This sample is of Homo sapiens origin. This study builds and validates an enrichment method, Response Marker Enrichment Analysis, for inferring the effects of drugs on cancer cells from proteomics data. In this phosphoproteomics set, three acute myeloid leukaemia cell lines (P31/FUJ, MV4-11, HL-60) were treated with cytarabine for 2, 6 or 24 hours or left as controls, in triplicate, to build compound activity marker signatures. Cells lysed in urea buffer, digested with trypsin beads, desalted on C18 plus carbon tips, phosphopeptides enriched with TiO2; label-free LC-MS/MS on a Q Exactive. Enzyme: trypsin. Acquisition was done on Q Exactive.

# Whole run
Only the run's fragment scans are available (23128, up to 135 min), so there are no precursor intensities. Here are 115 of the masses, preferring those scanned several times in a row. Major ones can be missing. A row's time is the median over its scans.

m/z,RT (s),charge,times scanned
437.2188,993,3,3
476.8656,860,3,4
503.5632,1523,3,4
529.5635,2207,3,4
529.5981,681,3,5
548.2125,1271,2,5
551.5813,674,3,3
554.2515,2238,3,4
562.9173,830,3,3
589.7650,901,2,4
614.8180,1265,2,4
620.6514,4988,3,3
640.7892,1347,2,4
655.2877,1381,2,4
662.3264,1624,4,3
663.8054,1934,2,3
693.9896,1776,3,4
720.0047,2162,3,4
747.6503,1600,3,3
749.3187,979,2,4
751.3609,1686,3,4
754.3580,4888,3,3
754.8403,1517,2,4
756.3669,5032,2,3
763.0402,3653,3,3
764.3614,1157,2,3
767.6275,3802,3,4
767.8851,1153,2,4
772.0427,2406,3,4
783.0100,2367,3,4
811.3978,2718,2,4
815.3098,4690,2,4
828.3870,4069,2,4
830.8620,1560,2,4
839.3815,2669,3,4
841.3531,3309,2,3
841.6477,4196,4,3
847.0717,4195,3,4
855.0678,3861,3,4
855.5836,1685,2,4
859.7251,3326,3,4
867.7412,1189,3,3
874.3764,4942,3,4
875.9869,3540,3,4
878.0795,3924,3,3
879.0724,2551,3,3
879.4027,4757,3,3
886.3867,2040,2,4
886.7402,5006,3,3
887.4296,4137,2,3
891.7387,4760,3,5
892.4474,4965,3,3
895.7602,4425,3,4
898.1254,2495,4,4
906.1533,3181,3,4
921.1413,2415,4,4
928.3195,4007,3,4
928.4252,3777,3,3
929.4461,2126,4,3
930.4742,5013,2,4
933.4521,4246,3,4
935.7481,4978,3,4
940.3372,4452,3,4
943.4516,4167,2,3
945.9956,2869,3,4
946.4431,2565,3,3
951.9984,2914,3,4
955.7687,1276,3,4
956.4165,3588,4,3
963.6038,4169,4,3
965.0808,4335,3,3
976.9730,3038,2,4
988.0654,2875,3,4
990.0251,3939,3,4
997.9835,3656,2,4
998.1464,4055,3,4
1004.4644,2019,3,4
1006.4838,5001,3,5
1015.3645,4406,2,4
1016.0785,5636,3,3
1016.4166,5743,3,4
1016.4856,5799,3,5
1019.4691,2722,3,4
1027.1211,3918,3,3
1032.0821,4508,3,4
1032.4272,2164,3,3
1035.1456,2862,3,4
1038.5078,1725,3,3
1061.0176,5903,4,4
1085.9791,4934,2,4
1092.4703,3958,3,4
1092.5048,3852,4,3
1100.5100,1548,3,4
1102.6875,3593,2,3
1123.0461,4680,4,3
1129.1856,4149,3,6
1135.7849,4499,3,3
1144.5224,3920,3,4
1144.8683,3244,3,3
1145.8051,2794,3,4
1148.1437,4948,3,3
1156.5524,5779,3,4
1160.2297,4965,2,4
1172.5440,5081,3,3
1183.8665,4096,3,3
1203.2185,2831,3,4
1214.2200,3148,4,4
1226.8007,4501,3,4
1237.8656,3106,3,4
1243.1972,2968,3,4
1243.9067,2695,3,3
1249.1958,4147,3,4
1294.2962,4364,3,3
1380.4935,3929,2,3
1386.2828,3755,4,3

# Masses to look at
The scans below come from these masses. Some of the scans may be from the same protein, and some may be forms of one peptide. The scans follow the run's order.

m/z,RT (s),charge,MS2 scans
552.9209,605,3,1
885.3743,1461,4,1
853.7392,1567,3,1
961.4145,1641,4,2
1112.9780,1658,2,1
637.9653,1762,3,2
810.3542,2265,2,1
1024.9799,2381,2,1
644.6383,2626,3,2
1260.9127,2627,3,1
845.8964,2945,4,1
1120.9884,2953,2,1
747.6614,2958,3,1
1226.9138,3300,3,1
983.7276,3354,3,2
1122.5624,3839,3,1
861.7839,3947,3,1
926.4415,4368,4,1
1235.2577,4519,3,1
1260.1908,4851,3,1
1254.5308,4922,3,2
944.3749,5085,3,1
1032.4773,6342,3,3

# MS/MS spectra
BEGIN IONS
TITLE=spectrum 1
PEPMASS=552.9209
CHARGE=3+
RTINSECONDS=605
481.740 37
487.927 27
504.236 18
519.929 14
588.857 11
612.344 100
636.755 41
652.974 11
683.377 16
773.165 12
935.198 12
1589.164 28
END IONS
Peak annotations: 612.344 [y6], 683.377 [y7], 504.236 [b5]
Proposed peptides:
- SHHAAS[Phospho]TTTAPTPAAR (unlikely, 20%)
- SHHAASTT[Phospho]TAPTPAAR (unlikely, 10%)
- SHHAAST[Phospho]TTAPTPAAR (unlikely, 10%)
- SHHAASTTT[Phospho]APTPAAR (unlikely, 10%)
Source protein: E3 ubiquitin-protein ligase HUWE1 (HUWE1, Q7Z6Z7), if the peptide is right

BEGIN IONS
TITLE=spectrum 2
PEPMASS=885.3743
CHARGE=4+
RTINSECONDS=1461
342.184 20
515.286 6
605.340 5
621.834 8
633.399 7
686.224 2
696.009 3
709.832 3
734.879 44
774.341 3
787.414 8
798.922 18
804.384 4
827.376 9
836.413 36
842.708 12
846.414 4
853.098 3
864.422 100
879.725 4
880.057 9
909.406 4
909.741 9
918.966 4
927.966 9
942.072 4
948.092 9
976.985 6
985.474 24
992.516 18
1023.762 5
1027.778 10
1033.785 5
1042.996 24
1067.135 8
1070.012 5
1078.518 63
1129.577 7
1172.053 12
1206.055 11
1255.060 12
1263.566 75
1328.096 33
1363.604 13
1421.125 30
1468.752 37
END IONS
Peak annotations: 864.422 [y8], 992.516 [y9], 1129.577 [y10], 621.834 [y11(2+)], 1468.752 [y13], 734.879 [y13(2+)], 798.922 [y14(2+)], 927.966 [y16(2+)], 985.474 [y17(2+)], 1042.996 [y18(2+)], 1078.518 [y19(2+)], 1255.060 [y22(2+)], 942.072 [y25(3+)], 846.414 [y8-18], 918.966 [y16-18(2+)], 1070.012 [y19-17(2+)], 1206.055 [y22-98(2+)], 1263.566 [y23-98(2+)], 1328.096 [y24-98(2+)], 1363.604 [y25-98(2+)], 1421.125 [y26-98(2+)], 605.340 [internal PEIHK]
Proposed peptides:
- NQVEEDAEDS[Phospho]GEADDEEKPEIHKPGQNSFSK (confident, 99%)
Source protein: WD repeat and HMG-box DNA-binding protein 1 (WDHD1, O75717)

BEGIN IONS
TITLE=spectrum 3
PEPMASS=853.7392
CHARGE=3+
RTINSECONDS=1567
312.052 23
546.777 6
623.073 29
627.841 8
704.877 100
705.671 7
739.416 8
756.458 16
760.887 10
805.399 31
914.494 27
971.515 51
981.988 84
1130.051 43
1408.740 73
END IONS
Peak annotations: 914.494 [y8], 971.515 [y9], 627.841 [y12(2+)], 1408.740 [y14], 704.877 [y14(2+)], 981.988 [y19(2+)]
Proposed peptides:
- ALSGTS[Phospho]PDDVQPGPSVGPPSKDKDK (possible, 40%)
- ALS[Phospho]GTSPDDVQPGPSVGPPSKDKDK (unlikely, 10%)
- ALSGT[Phospho]SPDDVQPGPSVGPPSKDKDK (unlikely, 5%)
Source protein: Nitric oxide synthase-interacting protein (NOSIP, Q9Y314), if the peptide is right

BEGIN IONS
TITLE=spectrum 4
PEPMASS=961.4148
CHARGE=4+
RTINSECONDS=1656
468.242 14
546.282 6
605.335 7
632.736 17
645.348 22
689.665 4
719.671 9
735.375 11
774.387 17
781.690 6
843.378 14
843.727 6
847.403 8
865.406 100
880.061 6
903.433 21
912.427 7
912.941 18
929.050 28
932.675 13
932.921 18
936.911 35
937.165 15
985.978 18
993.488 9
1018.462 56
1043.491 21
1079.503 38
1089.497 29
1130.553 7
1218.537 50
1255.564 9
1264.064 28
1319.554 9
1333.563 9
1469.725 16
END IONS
Peak annotations: 1255.564 [y22(2+)], 546.282 [b4], 645.348 [b5], 774.387 [b6], 903.433 [b7], 1018.462 [b8], 1089.497 [b9], 1218.537 [b10], 1333.563 [b11], 847.403 [y8-98], 1264.064 [y23-98(2+)], 936.911 [p-98(4+)], 937.165 [p-98(4+)+i]
Proposed peptides:
- FRNQVEEDAEDSGEADDEEKPEIHKPGQN[Deamidated]S[Phospho]FSK (unlikely, 35%)
- FRNQVEEDAEDS[Phospho]GEADDEEKPEIHKPGQNSFSK as its M+1 isotope (unlikely, 20%)
- FRNQVEEDAEDSGEADDEEKPEIHKPGQNSFS[Phospho]K as its M+1 isotope (unlikely, 10%)
- FRNQVEEDAEDSGEADDEEKPEIHKPGQNS[Phospho]FSK as its M+1 isotope (unlikely, 10%)
Source protein: WD repeat and HMG-box DNA-binding protein 1 (WDHD1, O75717), if the peptide is right

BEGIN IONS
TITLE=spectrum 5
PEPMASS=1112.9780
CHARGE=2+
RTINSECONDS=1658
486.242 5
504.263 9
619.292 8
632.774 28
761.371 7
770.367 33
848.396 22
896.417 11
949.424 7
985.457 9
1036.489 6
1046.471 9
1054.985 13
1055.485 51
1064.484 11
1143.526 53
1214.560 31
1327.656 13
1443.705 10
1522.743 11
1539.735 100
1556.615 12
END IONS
Peak annotations: 504.263 [y4], 619.292 [y5], 761.371 [y7], 848.396 [y8], 985.457 [y9], 1143.526 [y11], 1214.560 [y12], 1327.656 [y13], 1539.735 [y15], 770.367 [y15(2+)]
Proposed peptides:
- VMS[Phospho]SSNPDLAGTHSAADEEVK (unlikely, 35%)
- VMSS[Phospho]SNPDLAGTHSAADEEVK (unlikely, 35%)
- VMSSS[Phospho]NPDLAGTHSAADEEVK (unlikely, 20%)
Source protein: Dedicator of cytokinesis protein 8 (DOCK8, Q8NF50)

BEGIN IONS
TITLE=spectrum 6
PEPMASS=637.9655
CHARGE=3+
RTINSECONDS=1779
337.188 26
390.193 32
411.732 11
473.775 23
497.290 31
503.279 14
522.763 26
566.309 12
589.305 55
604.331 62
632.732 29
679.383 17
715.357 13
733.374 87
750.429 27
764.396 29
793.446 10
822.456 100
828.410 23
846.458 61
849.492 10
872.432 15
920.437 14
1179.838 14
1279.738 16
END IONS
Peak annotations: 503.279 [y5], 604.331 [y6], 733.374 [y7], 846.458 [y8], 715.357 [y7-18], 764.396 [y15-98(2+)]
Proposed peptides:
- ASQSRPNS[Phospho]SALETLGGEK (possible, 40%)
- ASQSRPNSS[Phospho]ALETLGGEK (unlikely, 30%)
- ASQS[Phospho]RPNSSALETLGGEK (unlikely, 20%)
Source protein: Serine/threonine-protein kinase 10 (STK10, O94804)

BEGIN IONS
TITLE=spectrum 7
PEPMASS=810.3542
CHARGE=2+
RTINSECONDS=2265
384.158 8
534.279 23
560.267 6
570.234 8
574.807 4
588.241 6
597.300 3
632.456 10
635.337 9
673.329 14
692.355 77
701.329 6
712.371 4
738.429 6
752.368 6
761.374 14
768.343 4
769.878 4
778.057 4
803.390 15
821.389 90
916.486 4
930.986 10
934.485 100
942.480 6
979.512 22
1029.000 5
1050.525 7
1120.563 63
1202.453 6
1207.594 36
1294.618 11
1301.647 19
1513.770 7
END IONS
Peak annotations: 534.279 [y5], 635.337 [y6], 692.355 [y7], 821.389 [y8], 934.485 [y9], 1120.563 [y10], 1207.594 [y11], 1294.618 [y12], 803.390 [y8-18], 916.486 [y9-18], 588.241 [b6-98], 701.329 [b7-98], 761.374 [p-98(2+)]
Proposed peptides:
- S[Phospho]ASSSWLEGTSTQAK (likely, 80%)
- SAS[Phospho]SSWLEGTSTQAK (unlikely, 15%)
Source protein: Protein phosphatase 1 regulatory subunit 12C (PPP1R12C, Q9BZL4)

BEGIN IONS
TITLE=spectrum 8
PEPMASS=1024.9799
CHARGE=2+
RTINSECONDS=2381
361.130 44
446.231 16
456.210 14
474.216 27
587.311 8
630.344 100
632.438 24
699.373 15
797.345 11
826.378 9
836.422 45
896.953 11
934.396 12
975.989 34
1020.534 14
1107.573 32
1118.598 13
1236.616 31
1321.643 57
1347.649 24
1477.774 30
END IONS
Peak annotations: 630.344 [y6], 797.345 [y7], 934.396 [y8], 361.130 [b4], 474.216 [b5], 587.311 [b6], 699.373 [y7-98], 836.422 [y8-98], 1020.534 [y10-98], 1107.573 [y11-98], 1236.616 [y12-98], 1477.774 [y14-98], 896.953 [y17-98(2+)], 456.210 [b5-18], 826.378 [b8-18], 1321.643 [b13-98], 975.989 [p-98(2+)]
Proposed peptides:
- SASDILQESAIHS[Phospho]PGTVEK (confident, 99%)
Source protein: Protein CUSTOS (CUSTOS, Q96C57)

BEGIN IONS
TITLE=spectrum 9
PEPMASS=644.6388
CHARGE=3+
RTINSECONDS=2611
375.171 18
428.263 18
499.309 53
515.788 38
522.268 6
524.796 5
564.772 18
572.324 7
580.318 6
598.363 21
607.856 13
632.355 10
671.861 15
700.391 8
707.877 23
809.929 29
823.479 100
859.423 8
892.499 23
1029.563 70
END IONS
Peak annotations: 428.263 [y4], 499.309 [y5], 598.363 [y6], 823.479 [y8], 892.499 [y9-98], 1029.563 [y10-98], 671.861 [y13-98(2+)]
Proposed peptides:
- TDGFAEAIHS[Phospho]PQVAGVPR (probable, 90%)
Source protein: Nucleoprotein TPR (TPR, P12270)

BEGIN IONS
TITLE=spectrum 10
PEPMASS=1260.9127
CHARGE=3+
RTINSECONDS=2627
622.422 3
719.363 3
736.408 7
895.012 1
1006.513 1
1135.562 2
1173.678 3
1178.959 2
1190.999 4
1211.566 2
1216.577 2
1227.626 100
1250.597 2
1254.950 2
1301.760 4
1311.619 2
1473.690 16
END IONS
Peak annotations: 719.363 [y6], 1006.513 [y9], 1135.562 [y10], 1250.597 [y11], 736.408 [b6], 1173.678 [b10], 1301.760 [b11], 895.012 [b16(2+)], 1190.999 [y22-98(2+)], 1473.690 [y27-98(2+)], 1216.577 [b22-98(2+)]
Proposed peptides:
- KTQQLHPVLQKPSVFGNDS[Phospho]DDDDETSVSESLQR as its M+1 isotope (possible, 60%)
- KTQQLHPVLQKPS[Phospho]VFGNDSDDDDETSVSESLQR as its M+1 isotope (unlikely, 30%)
Source protein: Nuclear speckle splicing regulatory protein 1 (NSRP1, Q9H0G5)

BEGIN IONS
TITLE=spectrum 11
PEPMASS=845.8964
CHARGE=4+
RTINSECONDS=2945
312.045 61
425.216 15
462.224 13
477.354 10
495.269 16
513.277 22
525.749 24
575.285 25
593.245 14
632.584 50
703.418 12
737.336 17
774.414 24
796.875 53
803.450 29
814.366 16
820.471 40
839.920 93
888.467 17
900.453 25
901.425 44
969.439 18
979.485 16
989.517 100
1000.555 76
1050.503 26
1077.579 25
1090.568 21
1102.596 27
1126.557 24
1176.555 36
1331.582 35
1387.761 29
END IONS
Peak annotations: 425.216 [y3], 774.414 [y6], 989.517 [y8], 495.269 [y8(2+)], 1102.596 [y9], 839.920 [y15(2+)], 1050.503 [b9], 525.749 [b9(2+)], 575.285 [b10(2+)]
Proposed peptides:
- GNHVIRDEEVSS[Phospho]ADISSSSEVISQHLVSYR (unlikely, 30%)
- GNHVIRDEEVS[Phospho]SADISSSSEVISQHLVSYR (unlikely, 20%)
Source protein: Nucleoprotein TPR (TPR, P12270), if the peptide is right

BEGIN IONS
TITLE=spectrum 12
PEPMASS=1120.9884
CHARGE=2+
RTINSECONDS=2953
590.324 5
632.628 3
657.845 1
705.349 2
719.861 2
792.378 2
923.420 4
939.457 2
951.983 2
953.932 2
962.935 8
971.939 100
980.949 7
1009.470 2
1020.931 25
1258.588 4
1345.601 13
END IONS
Peak annotations: 590.324 [y5], 705.349 [y6], 792.378 [y7], 939.457 [y8], 1020.931 [y19(2+)], 1009.470 [y9-17], 1258.588 [y11-98], 1345.601 [y12-98], 923.420 [y18-98(2+)], 971.939 [y19-98(2+)]
Proposed peptides:
- LSPPSSSAASS[Phospho]YSFSDLNSTR (unlikely, 30%)
- LSPPSSSAAS[Phospho]SYSFSDLNSTR (unlikely, 25%)
- LSPPSSSAASSYS[Phospho]FSDLNSTR (unlikely, 25%)
Source protein: Emerin (EMD, P50402)

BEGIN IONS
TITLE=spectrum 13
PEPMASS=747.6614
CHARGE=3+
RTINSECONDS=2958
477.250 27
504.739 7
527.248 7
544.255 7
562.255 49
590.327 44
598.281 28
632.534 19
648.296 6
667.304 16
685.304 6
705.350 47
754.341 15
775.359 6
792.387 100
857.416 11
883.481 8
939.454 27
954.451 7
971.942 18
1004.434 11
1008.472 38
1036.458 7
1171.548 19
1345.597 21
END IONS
Peak annotations: 590.327 [y5], 705.350 [y6], 792.387 [y7], 939.454 [y8], 775.359 [y7-17], 1008.472 [y9-98], 504.739 [y9-98(2+)], 1171.548 [y10-98], 1345.597 [y12-98], 971.942 [y19-98(2+)], 954.451 [b11-18], 527.248 [internal PPSSSA]
Proposed peptides:
- LSPPSSSAASSYS[Phospho]FSDLNSTR (probable, 85%)
Source protein: Emerin (EMD, P50402)

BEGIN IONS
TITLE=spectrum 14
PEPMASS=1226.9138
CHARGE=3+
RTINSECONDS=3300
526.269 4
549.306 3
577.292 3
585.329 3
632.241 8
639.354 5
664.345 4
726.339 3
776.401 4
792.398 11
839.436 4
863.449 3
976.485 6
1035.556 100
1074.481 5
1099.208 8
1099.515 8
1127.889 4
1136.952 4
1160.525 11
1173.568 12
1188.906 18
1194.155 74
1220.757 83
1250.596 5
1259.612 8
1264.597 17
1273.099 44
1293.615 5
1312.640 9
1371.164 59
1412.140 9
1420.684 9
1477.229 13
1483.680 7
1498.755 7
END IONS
Peak annotations: 585.329 [y5], 1035.556 [y9], 726.339 [b7], 839.436 [b8], 976.485 [b9], 792.398 [y14-98(2+)], 1250.596 [y21-18(2+)], 1371.164 [y24-98(2+)], 577.292 [b6-18], 1273.099 [b23-98(2+)], 526.269 [internal PSPLM], 639.354 [internal PSPLMI]
Proposed peptides:
- EAPSPLMIHSPQMSQFQSLTHQS[Phospho]PPQQNVQPK as its M+1 isotope (possible, 45%)
- EAPSPLMIHS[Phospho]PQMSQFQSLTHQSPPQQNVQPK as its M+1 isotope (unlikely, 10%)
Source protein: Bromodomain-containing protein 4 (BRD4, O60885), if the peptide is right

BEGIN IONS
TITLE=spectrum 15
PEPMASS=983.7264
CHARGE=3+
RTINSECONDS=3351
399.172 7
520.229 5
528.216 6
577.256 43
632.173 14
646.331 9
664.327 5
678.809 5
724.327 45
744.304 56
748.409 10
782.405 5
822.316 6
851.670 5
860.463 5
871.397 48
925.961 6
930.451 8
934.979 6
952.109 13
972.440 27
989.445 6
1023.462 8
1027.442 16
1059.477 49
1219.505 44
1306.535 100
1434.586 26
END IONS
Peak annotations: 520.229 [y4], 577.256 [y5], 724.327 [y6], 871.397 [y7], 972.440 [y8], 1059.477 [y9], 1219.505 [y10], 1306.535 [y11], 1434.586 [y13], 744.304 [b6], 1027.442 [b8], 822.316 [b14(2+)], 646.331 [b6-98]
Proposed peptides:
- RPS[Phospho]PPEPWDEEDGASC[Carbamidomethyl]STFFGSEER (probable, 90%)
Source protein: PHD and RING finger domain-containing protein 1 (PHRF1, Q9P1Y6)

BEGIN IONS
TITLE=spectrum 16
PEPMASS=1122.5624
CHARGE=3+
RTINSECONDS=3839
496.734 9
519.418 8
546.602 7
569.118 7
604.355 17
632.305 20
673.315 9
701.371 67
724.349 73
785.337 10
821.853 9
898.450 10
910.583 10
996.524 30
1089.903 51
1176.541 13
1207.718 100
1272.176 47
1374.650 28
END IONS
Peak annotations: 910.583 [y9], 1207.718 [y12], 604.355 [y12(2+)], 996.524 [y20(2+)], 1272.176 [y25(2+)], 724.349 [b6-98]
Proposed peptides:
- WQRPSS[Phospho]PPPFLPAASEEAEPAEGLRVPGLAK as its M+1 isotope (possible, 55%)
Source protein: Taperin (TPRN, Q4KMQ1), if the peptide is right

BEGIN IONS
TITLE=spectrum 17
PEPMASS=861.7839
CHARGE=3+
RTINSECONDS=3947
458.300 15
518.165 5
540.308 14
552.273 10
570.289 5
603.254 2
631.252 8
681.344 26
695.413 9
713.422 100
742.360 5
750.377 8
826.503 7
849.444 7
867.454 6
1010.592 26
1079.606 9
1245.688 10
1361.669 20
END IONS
Peak annotations: 458.300 [y4], 713.422 [y7], 826.503 [y8], 1010.592 [y10], 1361.669 [y13], 681.344 [y13(2+)], 695.413 [y7-18], 1079.606 [y11-98], 540.308 [y11-98(2+)], 570.289 [internal PTGQSV]
Proposed peptides:
- IEIPVTPTGQSVPSS[Phospho]PSIPGTPTLK (probable, 85%)
Source protein: mRNA (2'-O-methyladenosine-N(6)-)-methyltransferase (PCIF1, Q9H4Z3)

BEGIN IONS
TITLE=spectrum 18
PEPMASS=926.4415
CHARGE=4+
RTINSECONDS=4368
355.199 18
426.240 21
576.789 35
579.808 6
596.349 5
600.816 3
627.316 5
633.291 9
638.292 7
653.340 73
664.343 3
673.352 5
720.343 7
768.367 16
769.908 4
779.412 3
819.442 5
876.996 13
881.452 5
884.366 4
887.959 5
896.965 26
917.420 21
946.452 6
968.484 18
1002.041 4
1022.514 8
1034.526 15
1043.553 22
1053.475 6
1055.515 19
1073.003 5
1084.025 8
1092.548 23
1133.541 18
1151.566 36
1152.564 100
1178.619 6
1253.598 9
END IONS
Peak annotations: 653.340 [y5], 768.367 [y6], 881.452 [y7], 968.484 [y8], 1055.515 [y9], 1152.564 [y10], 576.789 [y10(2+)], 1253.598 [y11], 627.316 [y11(2+)], 779.412 [b7], 1022.514 [b9], 1151.566 [b10], 673.352 [b12(2+)], 1133.541 [b10-18], 664.343 [b12-18(2+)], 769.908 [b14-17(2+)], 896.965 [b17-98(2+)], 1002.041 [b19-98(2+)], 1092.548 [b20-98(2+)]
Proposed peptides:
- ESQLAHIKDEPPPLS[Phospho]PAPLT[Phospho]PATPSSLDPFFSR (probable, 85%)
Source protein: E3 ubiquitin-protein ligase HUWE1 (HUWE1, Q7Z6Z7)

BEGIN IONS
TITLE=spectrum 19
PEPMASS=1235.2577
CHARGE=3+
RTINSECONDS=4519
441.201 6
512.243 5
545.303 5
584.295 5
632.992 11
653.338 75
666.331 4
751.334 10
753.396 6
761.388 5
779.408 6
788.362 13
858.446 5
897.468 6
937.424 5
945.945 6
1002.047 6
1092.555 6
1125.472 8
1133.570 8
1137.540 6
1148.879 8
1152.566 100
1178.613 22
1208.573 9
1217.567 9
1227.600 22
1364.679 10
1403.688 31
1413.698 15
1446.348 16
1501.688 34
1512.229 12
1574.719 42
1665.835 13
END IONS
Peak annotations: 653.338 [y5], 1152.566 [y10], 1501.688 [y13], 751.334 [y13(2+)], 666.331 [b6], 779.408 [b7], 945.945 [b17(2+)], 1403.688 [y13-98], 1227.600 [y23-98(2+)], 1413.698 [y26-98(2+)], 441.201 [b4-17], 512.243 [b5-17], 761.388 [b7-18], 1133.570 [b10-18], 937.424 [b17-17(2+)], 1002.047 [b19-98(2+)], 1092.555 [b20-18(2+)]
Proposed peptides:
- ESQLAHIKDEPPPLS[Phospho]PAPLTPAT[Phospho]PSSLDPFFSR as its M+1 isotope (likely, 70%)
- ESQLAHIKDEPPPLSPAPLT[Phospho]PAT[Phospho]PSSLDPFFSR as its M+1 isotope (unlikely, 15%)
Source protein: E3 ubiquitin-protein ligase HUWE1 (HUWE1, Q7Z6Z7)

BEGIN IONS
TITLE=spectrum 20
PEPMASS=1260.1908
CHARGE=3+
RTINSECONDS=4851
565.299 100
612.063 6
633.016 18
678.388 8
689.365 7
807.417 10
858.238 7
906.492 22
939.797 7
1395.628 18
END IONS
Peak annotations: 565.299 [y5], 678.388 [y6], 807.417 [y7], 906.492 [y8]
Proposed peptides:
- VEKDYNDLFDGDDM[Oxidation]S[Phospho]NAGDFLNDNAVEIPSFSK as its M+1 isotope (unlikely, 20%)
- VEKDY[Phospho]NDLFDGDDM[Oxidation]SN[Deamidated]AGDFLNDNAVEIPSFSK (unlikely, 10%)
- VEKDY[Phospho]N[Deamidated]DLFDGDDM[Oxidation]SNAGDFLNDNAVEIPSFSK (unlikely, 10%)
- VEKDY[Phospho]NDLFDGDDM[Oxidation]SNAGDFLN[Deamidated]DNAVEIPSFSK (unlikely, 10%)
Source protein: WD repeat and HMG-box DNA-binding protein 1 (WDHD1, O75717), if the peptide is right

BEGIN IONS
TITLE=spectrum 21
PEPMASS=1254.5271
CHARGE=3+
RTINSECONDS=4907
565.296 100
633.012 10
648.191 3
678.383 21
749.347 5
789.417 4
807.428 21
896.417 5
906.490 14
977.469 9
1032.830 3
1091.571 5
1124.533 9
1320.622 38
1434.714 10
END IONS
Peak annotations: 565.296 [y5], 678.383 [y6], 807.428 [y7], 906.490 [y8], 1091.571 [y10], 1320.622 [y12], 749.347 [b6], 977.469 [b8], 1124.533 [b9], 789.417 [y7-18]
Proposed peptides:
- VEKDYNDLFDGDDMS[Phospho]NAGDFLNDNAVEIPSFSK (probable, 90%)
Source protein: WD repeat and HMG-box DNA-binding protein 1 (WDHD1, O75717)

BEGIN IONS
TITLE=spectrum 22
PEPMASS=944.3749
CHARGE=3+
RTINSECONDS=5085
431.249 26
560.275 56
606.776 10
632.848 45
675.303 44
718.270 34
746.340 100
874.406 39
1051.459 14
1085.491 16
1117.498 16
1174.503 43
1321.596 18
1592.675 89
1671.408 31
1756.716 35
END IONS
Peak annotations: 560.275 [y5], 675.303 [y6], 746.340 [y7], 874.406 [y8], 1117.498 [y11], 1174.503 [y12], 1321.596 [y13], 718.270 [b7], 1592.675 [y16-98], 1085.491 [y21-98(2+)]
Proposed peptides:
- [Acetyl]-SGFDDPGIFYSDS[Phospho]FGGDAQADEGQAR (possible, 45%)
- [Acetyl]-SGFDDPGIFYS[Phospho]DSFGGDAQADEGQAR (unlikely, 30%)
- [Acetyl]-SGFDDPGIFY[Phospho]SDSFGGDAQADEGQAR (unlikely, 10%)
Source protein: DNA replication licensing factor MCM5 (MCM5, P33992)

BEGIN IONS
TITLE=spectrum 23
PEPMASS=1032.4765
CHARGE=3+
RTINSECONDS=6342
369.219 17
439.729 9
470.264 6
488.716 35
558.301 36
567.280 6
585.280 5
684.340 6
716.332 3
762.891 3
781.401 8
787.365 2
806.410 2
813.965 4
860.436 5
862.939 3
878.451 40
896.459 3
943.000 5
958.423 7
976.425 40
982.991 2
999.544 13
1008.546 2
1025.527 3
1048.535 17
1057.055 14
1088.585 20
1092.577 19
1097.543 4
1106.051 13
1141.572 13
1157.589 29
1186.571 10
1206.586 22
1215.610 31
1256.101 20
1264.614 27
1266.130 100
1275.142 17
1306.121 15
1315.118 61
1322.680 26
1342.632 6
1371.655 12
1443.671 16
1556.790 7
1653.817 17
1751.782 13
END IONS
Peak annotations: 558.301 [y6], 976.425 [y10], 488.716 [y10(2+)], 1186.571 [y12], 369.219 [b4], 470.264 [b5], 585.280 [b6], 716.332 [b7], 787.365 [b8], 684.340 [y8-98], 781.401 [y9-98], 878.451 [y10-98], 958.423 [y10-18], 439.729 [y10-98(2+)], 1088.585 [y12-98], 762.891 [y15-98(2+)], 806.410 [y16-98(2+)], 1048.535 [y20-98(2+)], 1106.051 [y21-98(2+)], 1141.572 [y22-98(2+)], 1264.614 [y24-98(2+)], 1315.118 [y25-98(2+)], 1371.655 [y26-98(2+)], 567.280 [b6-18], 862.939 [b16-18(2+)]
Proposed peptides:
- [Acetyl]-AAAITDMADLEELSRLS[Phospho]PLPPGS[Phospho]PGSAAR (probable, 95%)
Source protein: Zinc finger protein AEBP2 (AEBP2, Q6ZN18)

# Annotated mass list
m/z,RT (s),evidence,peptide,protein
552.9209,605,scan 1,SHHAAS[Phospho]TTTAPTPAAR (only a guess),"HUWE1, if the peptide is right"
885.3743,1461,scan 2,NQVEEDAEDS[Phospho]GEADDEEKPEIHKPGQNSFSK,WDHD1
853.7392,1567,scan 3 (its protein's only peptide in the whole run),ALSGTS[Phospho]PDDVQPGPSVGPPSKDKDK (only a guess),"NOSIP, if the peptide is right (rests on one peptide)"
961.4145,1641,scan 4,FRNQVEEDAEDSGEADDEEKPEIHKPGQN[Deamidated]S[Phospho]FSK (only a guess),"WDHD1, if the peptide is right"
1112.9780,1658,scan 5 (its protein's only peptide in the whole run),VMS[Phospho]SSNPDLAGTHSAADEEVK (site uncertain),DOCK8 (rests on one peptide)
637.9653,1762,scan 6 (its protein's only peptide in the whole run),ASQSRPNS[Phospho]SALETLGGEK (site uncertain),STK10 (rests on one peptide)
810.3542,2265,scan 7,S[Phospho]ASSSWLEGTSTQAK (site uncertain),PPP1R12C
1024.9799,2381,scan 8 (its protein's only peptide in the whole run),SASDILQESAIHS[Phospho]PGTVEK,CUSTOS (rests on one peptide)
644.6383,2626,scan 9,TDGFAEAIHS[Phospho]PQVAGVPR,TPR
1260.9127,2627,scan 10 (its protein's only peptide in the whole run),KTQQLHPVLQKPSVFGNDS[Phospho]DDDDETSVSESLQR as its M+1 isotope (site uncertain),NSRP1 (rests on one peptide)
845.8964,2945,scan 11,GNHVIRDEEVSS[Phospho]ADISSSSEVISQHLVSYR (only a guess),"TPR, if the peptide is right"
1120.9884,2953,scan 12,LSPPSSSAASS[Phospho]YSFSDLNSTR (site uncertain),EMD
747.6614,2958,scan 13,LSPPSSSAASSYS[Phospho]FSDLNSTR,EMD
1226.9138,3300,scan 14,EAPSPLMIHSPQMSQFQSLTHQS[Phospho]PPQQNVQPK as its M+1 isotope (only a guess),"BRD4, if the peptide is right"
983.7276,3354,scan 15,RPS[Phospho]PPEPWDEEDGASC[Carbamidomethyl]STFFGSEER,PHRF1
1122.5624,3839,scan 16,WQRPSS[Phospho]PPPFLPAASEEAEPAEGLRVPGLAK as its M+1 isotope (uncertain),"TPRN, if the peptide is right"
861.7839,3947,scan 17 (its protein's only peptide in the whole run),IEIPVTPTGQSVPSS[Phospho]PSIPGTPTLK,PCIF1 (rests on one peptide)
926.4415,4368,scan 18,ESQLAHIKDEPPPLS[Phospho]PAPLT[Phospho]PATPSSLDPFFSR,HUWE1
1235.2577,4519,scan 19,ESQLAHIKDEPPPLS[Phospho]PAPLTPAT[Phospho]PSSLDPFFSR as its M+1 isotope (site uncertain),HUWE1
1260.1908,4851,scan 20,VEKDYNDLFDGDDM[Oxidation]S[Phospho]NAGDFLNDNAVEIPSFSK as its M+1 isotope (only a guess),"WDHD1, if the peptide is right"
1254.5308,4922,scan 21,VEKDYNDLFDGDDMS[Phospho]NAGDFLNDNAVEIPSFSK,WDHD1
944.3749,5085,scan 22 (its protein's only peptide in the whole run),[Acetyl]-SGFDDPGIFYSDS[Phospho]FGGDAQADEGQAR (site uncertain),MCM5 (rests on one peptide)
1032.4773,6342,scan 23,[Acetyl]-AAAITDMADLEELSRLS[Phospho]PLPPGS[Phospho]PGSAAR,AEBP2

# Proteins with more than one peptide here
- Scans 2 and 21: 2 peptides of WD repeat and HMG-box DNA-binding protein 1 (WDHD1, O75717). These scans cover residues 319-351 and 859-889 of its 1129 residues. Scans 4 and 20 may belong here too.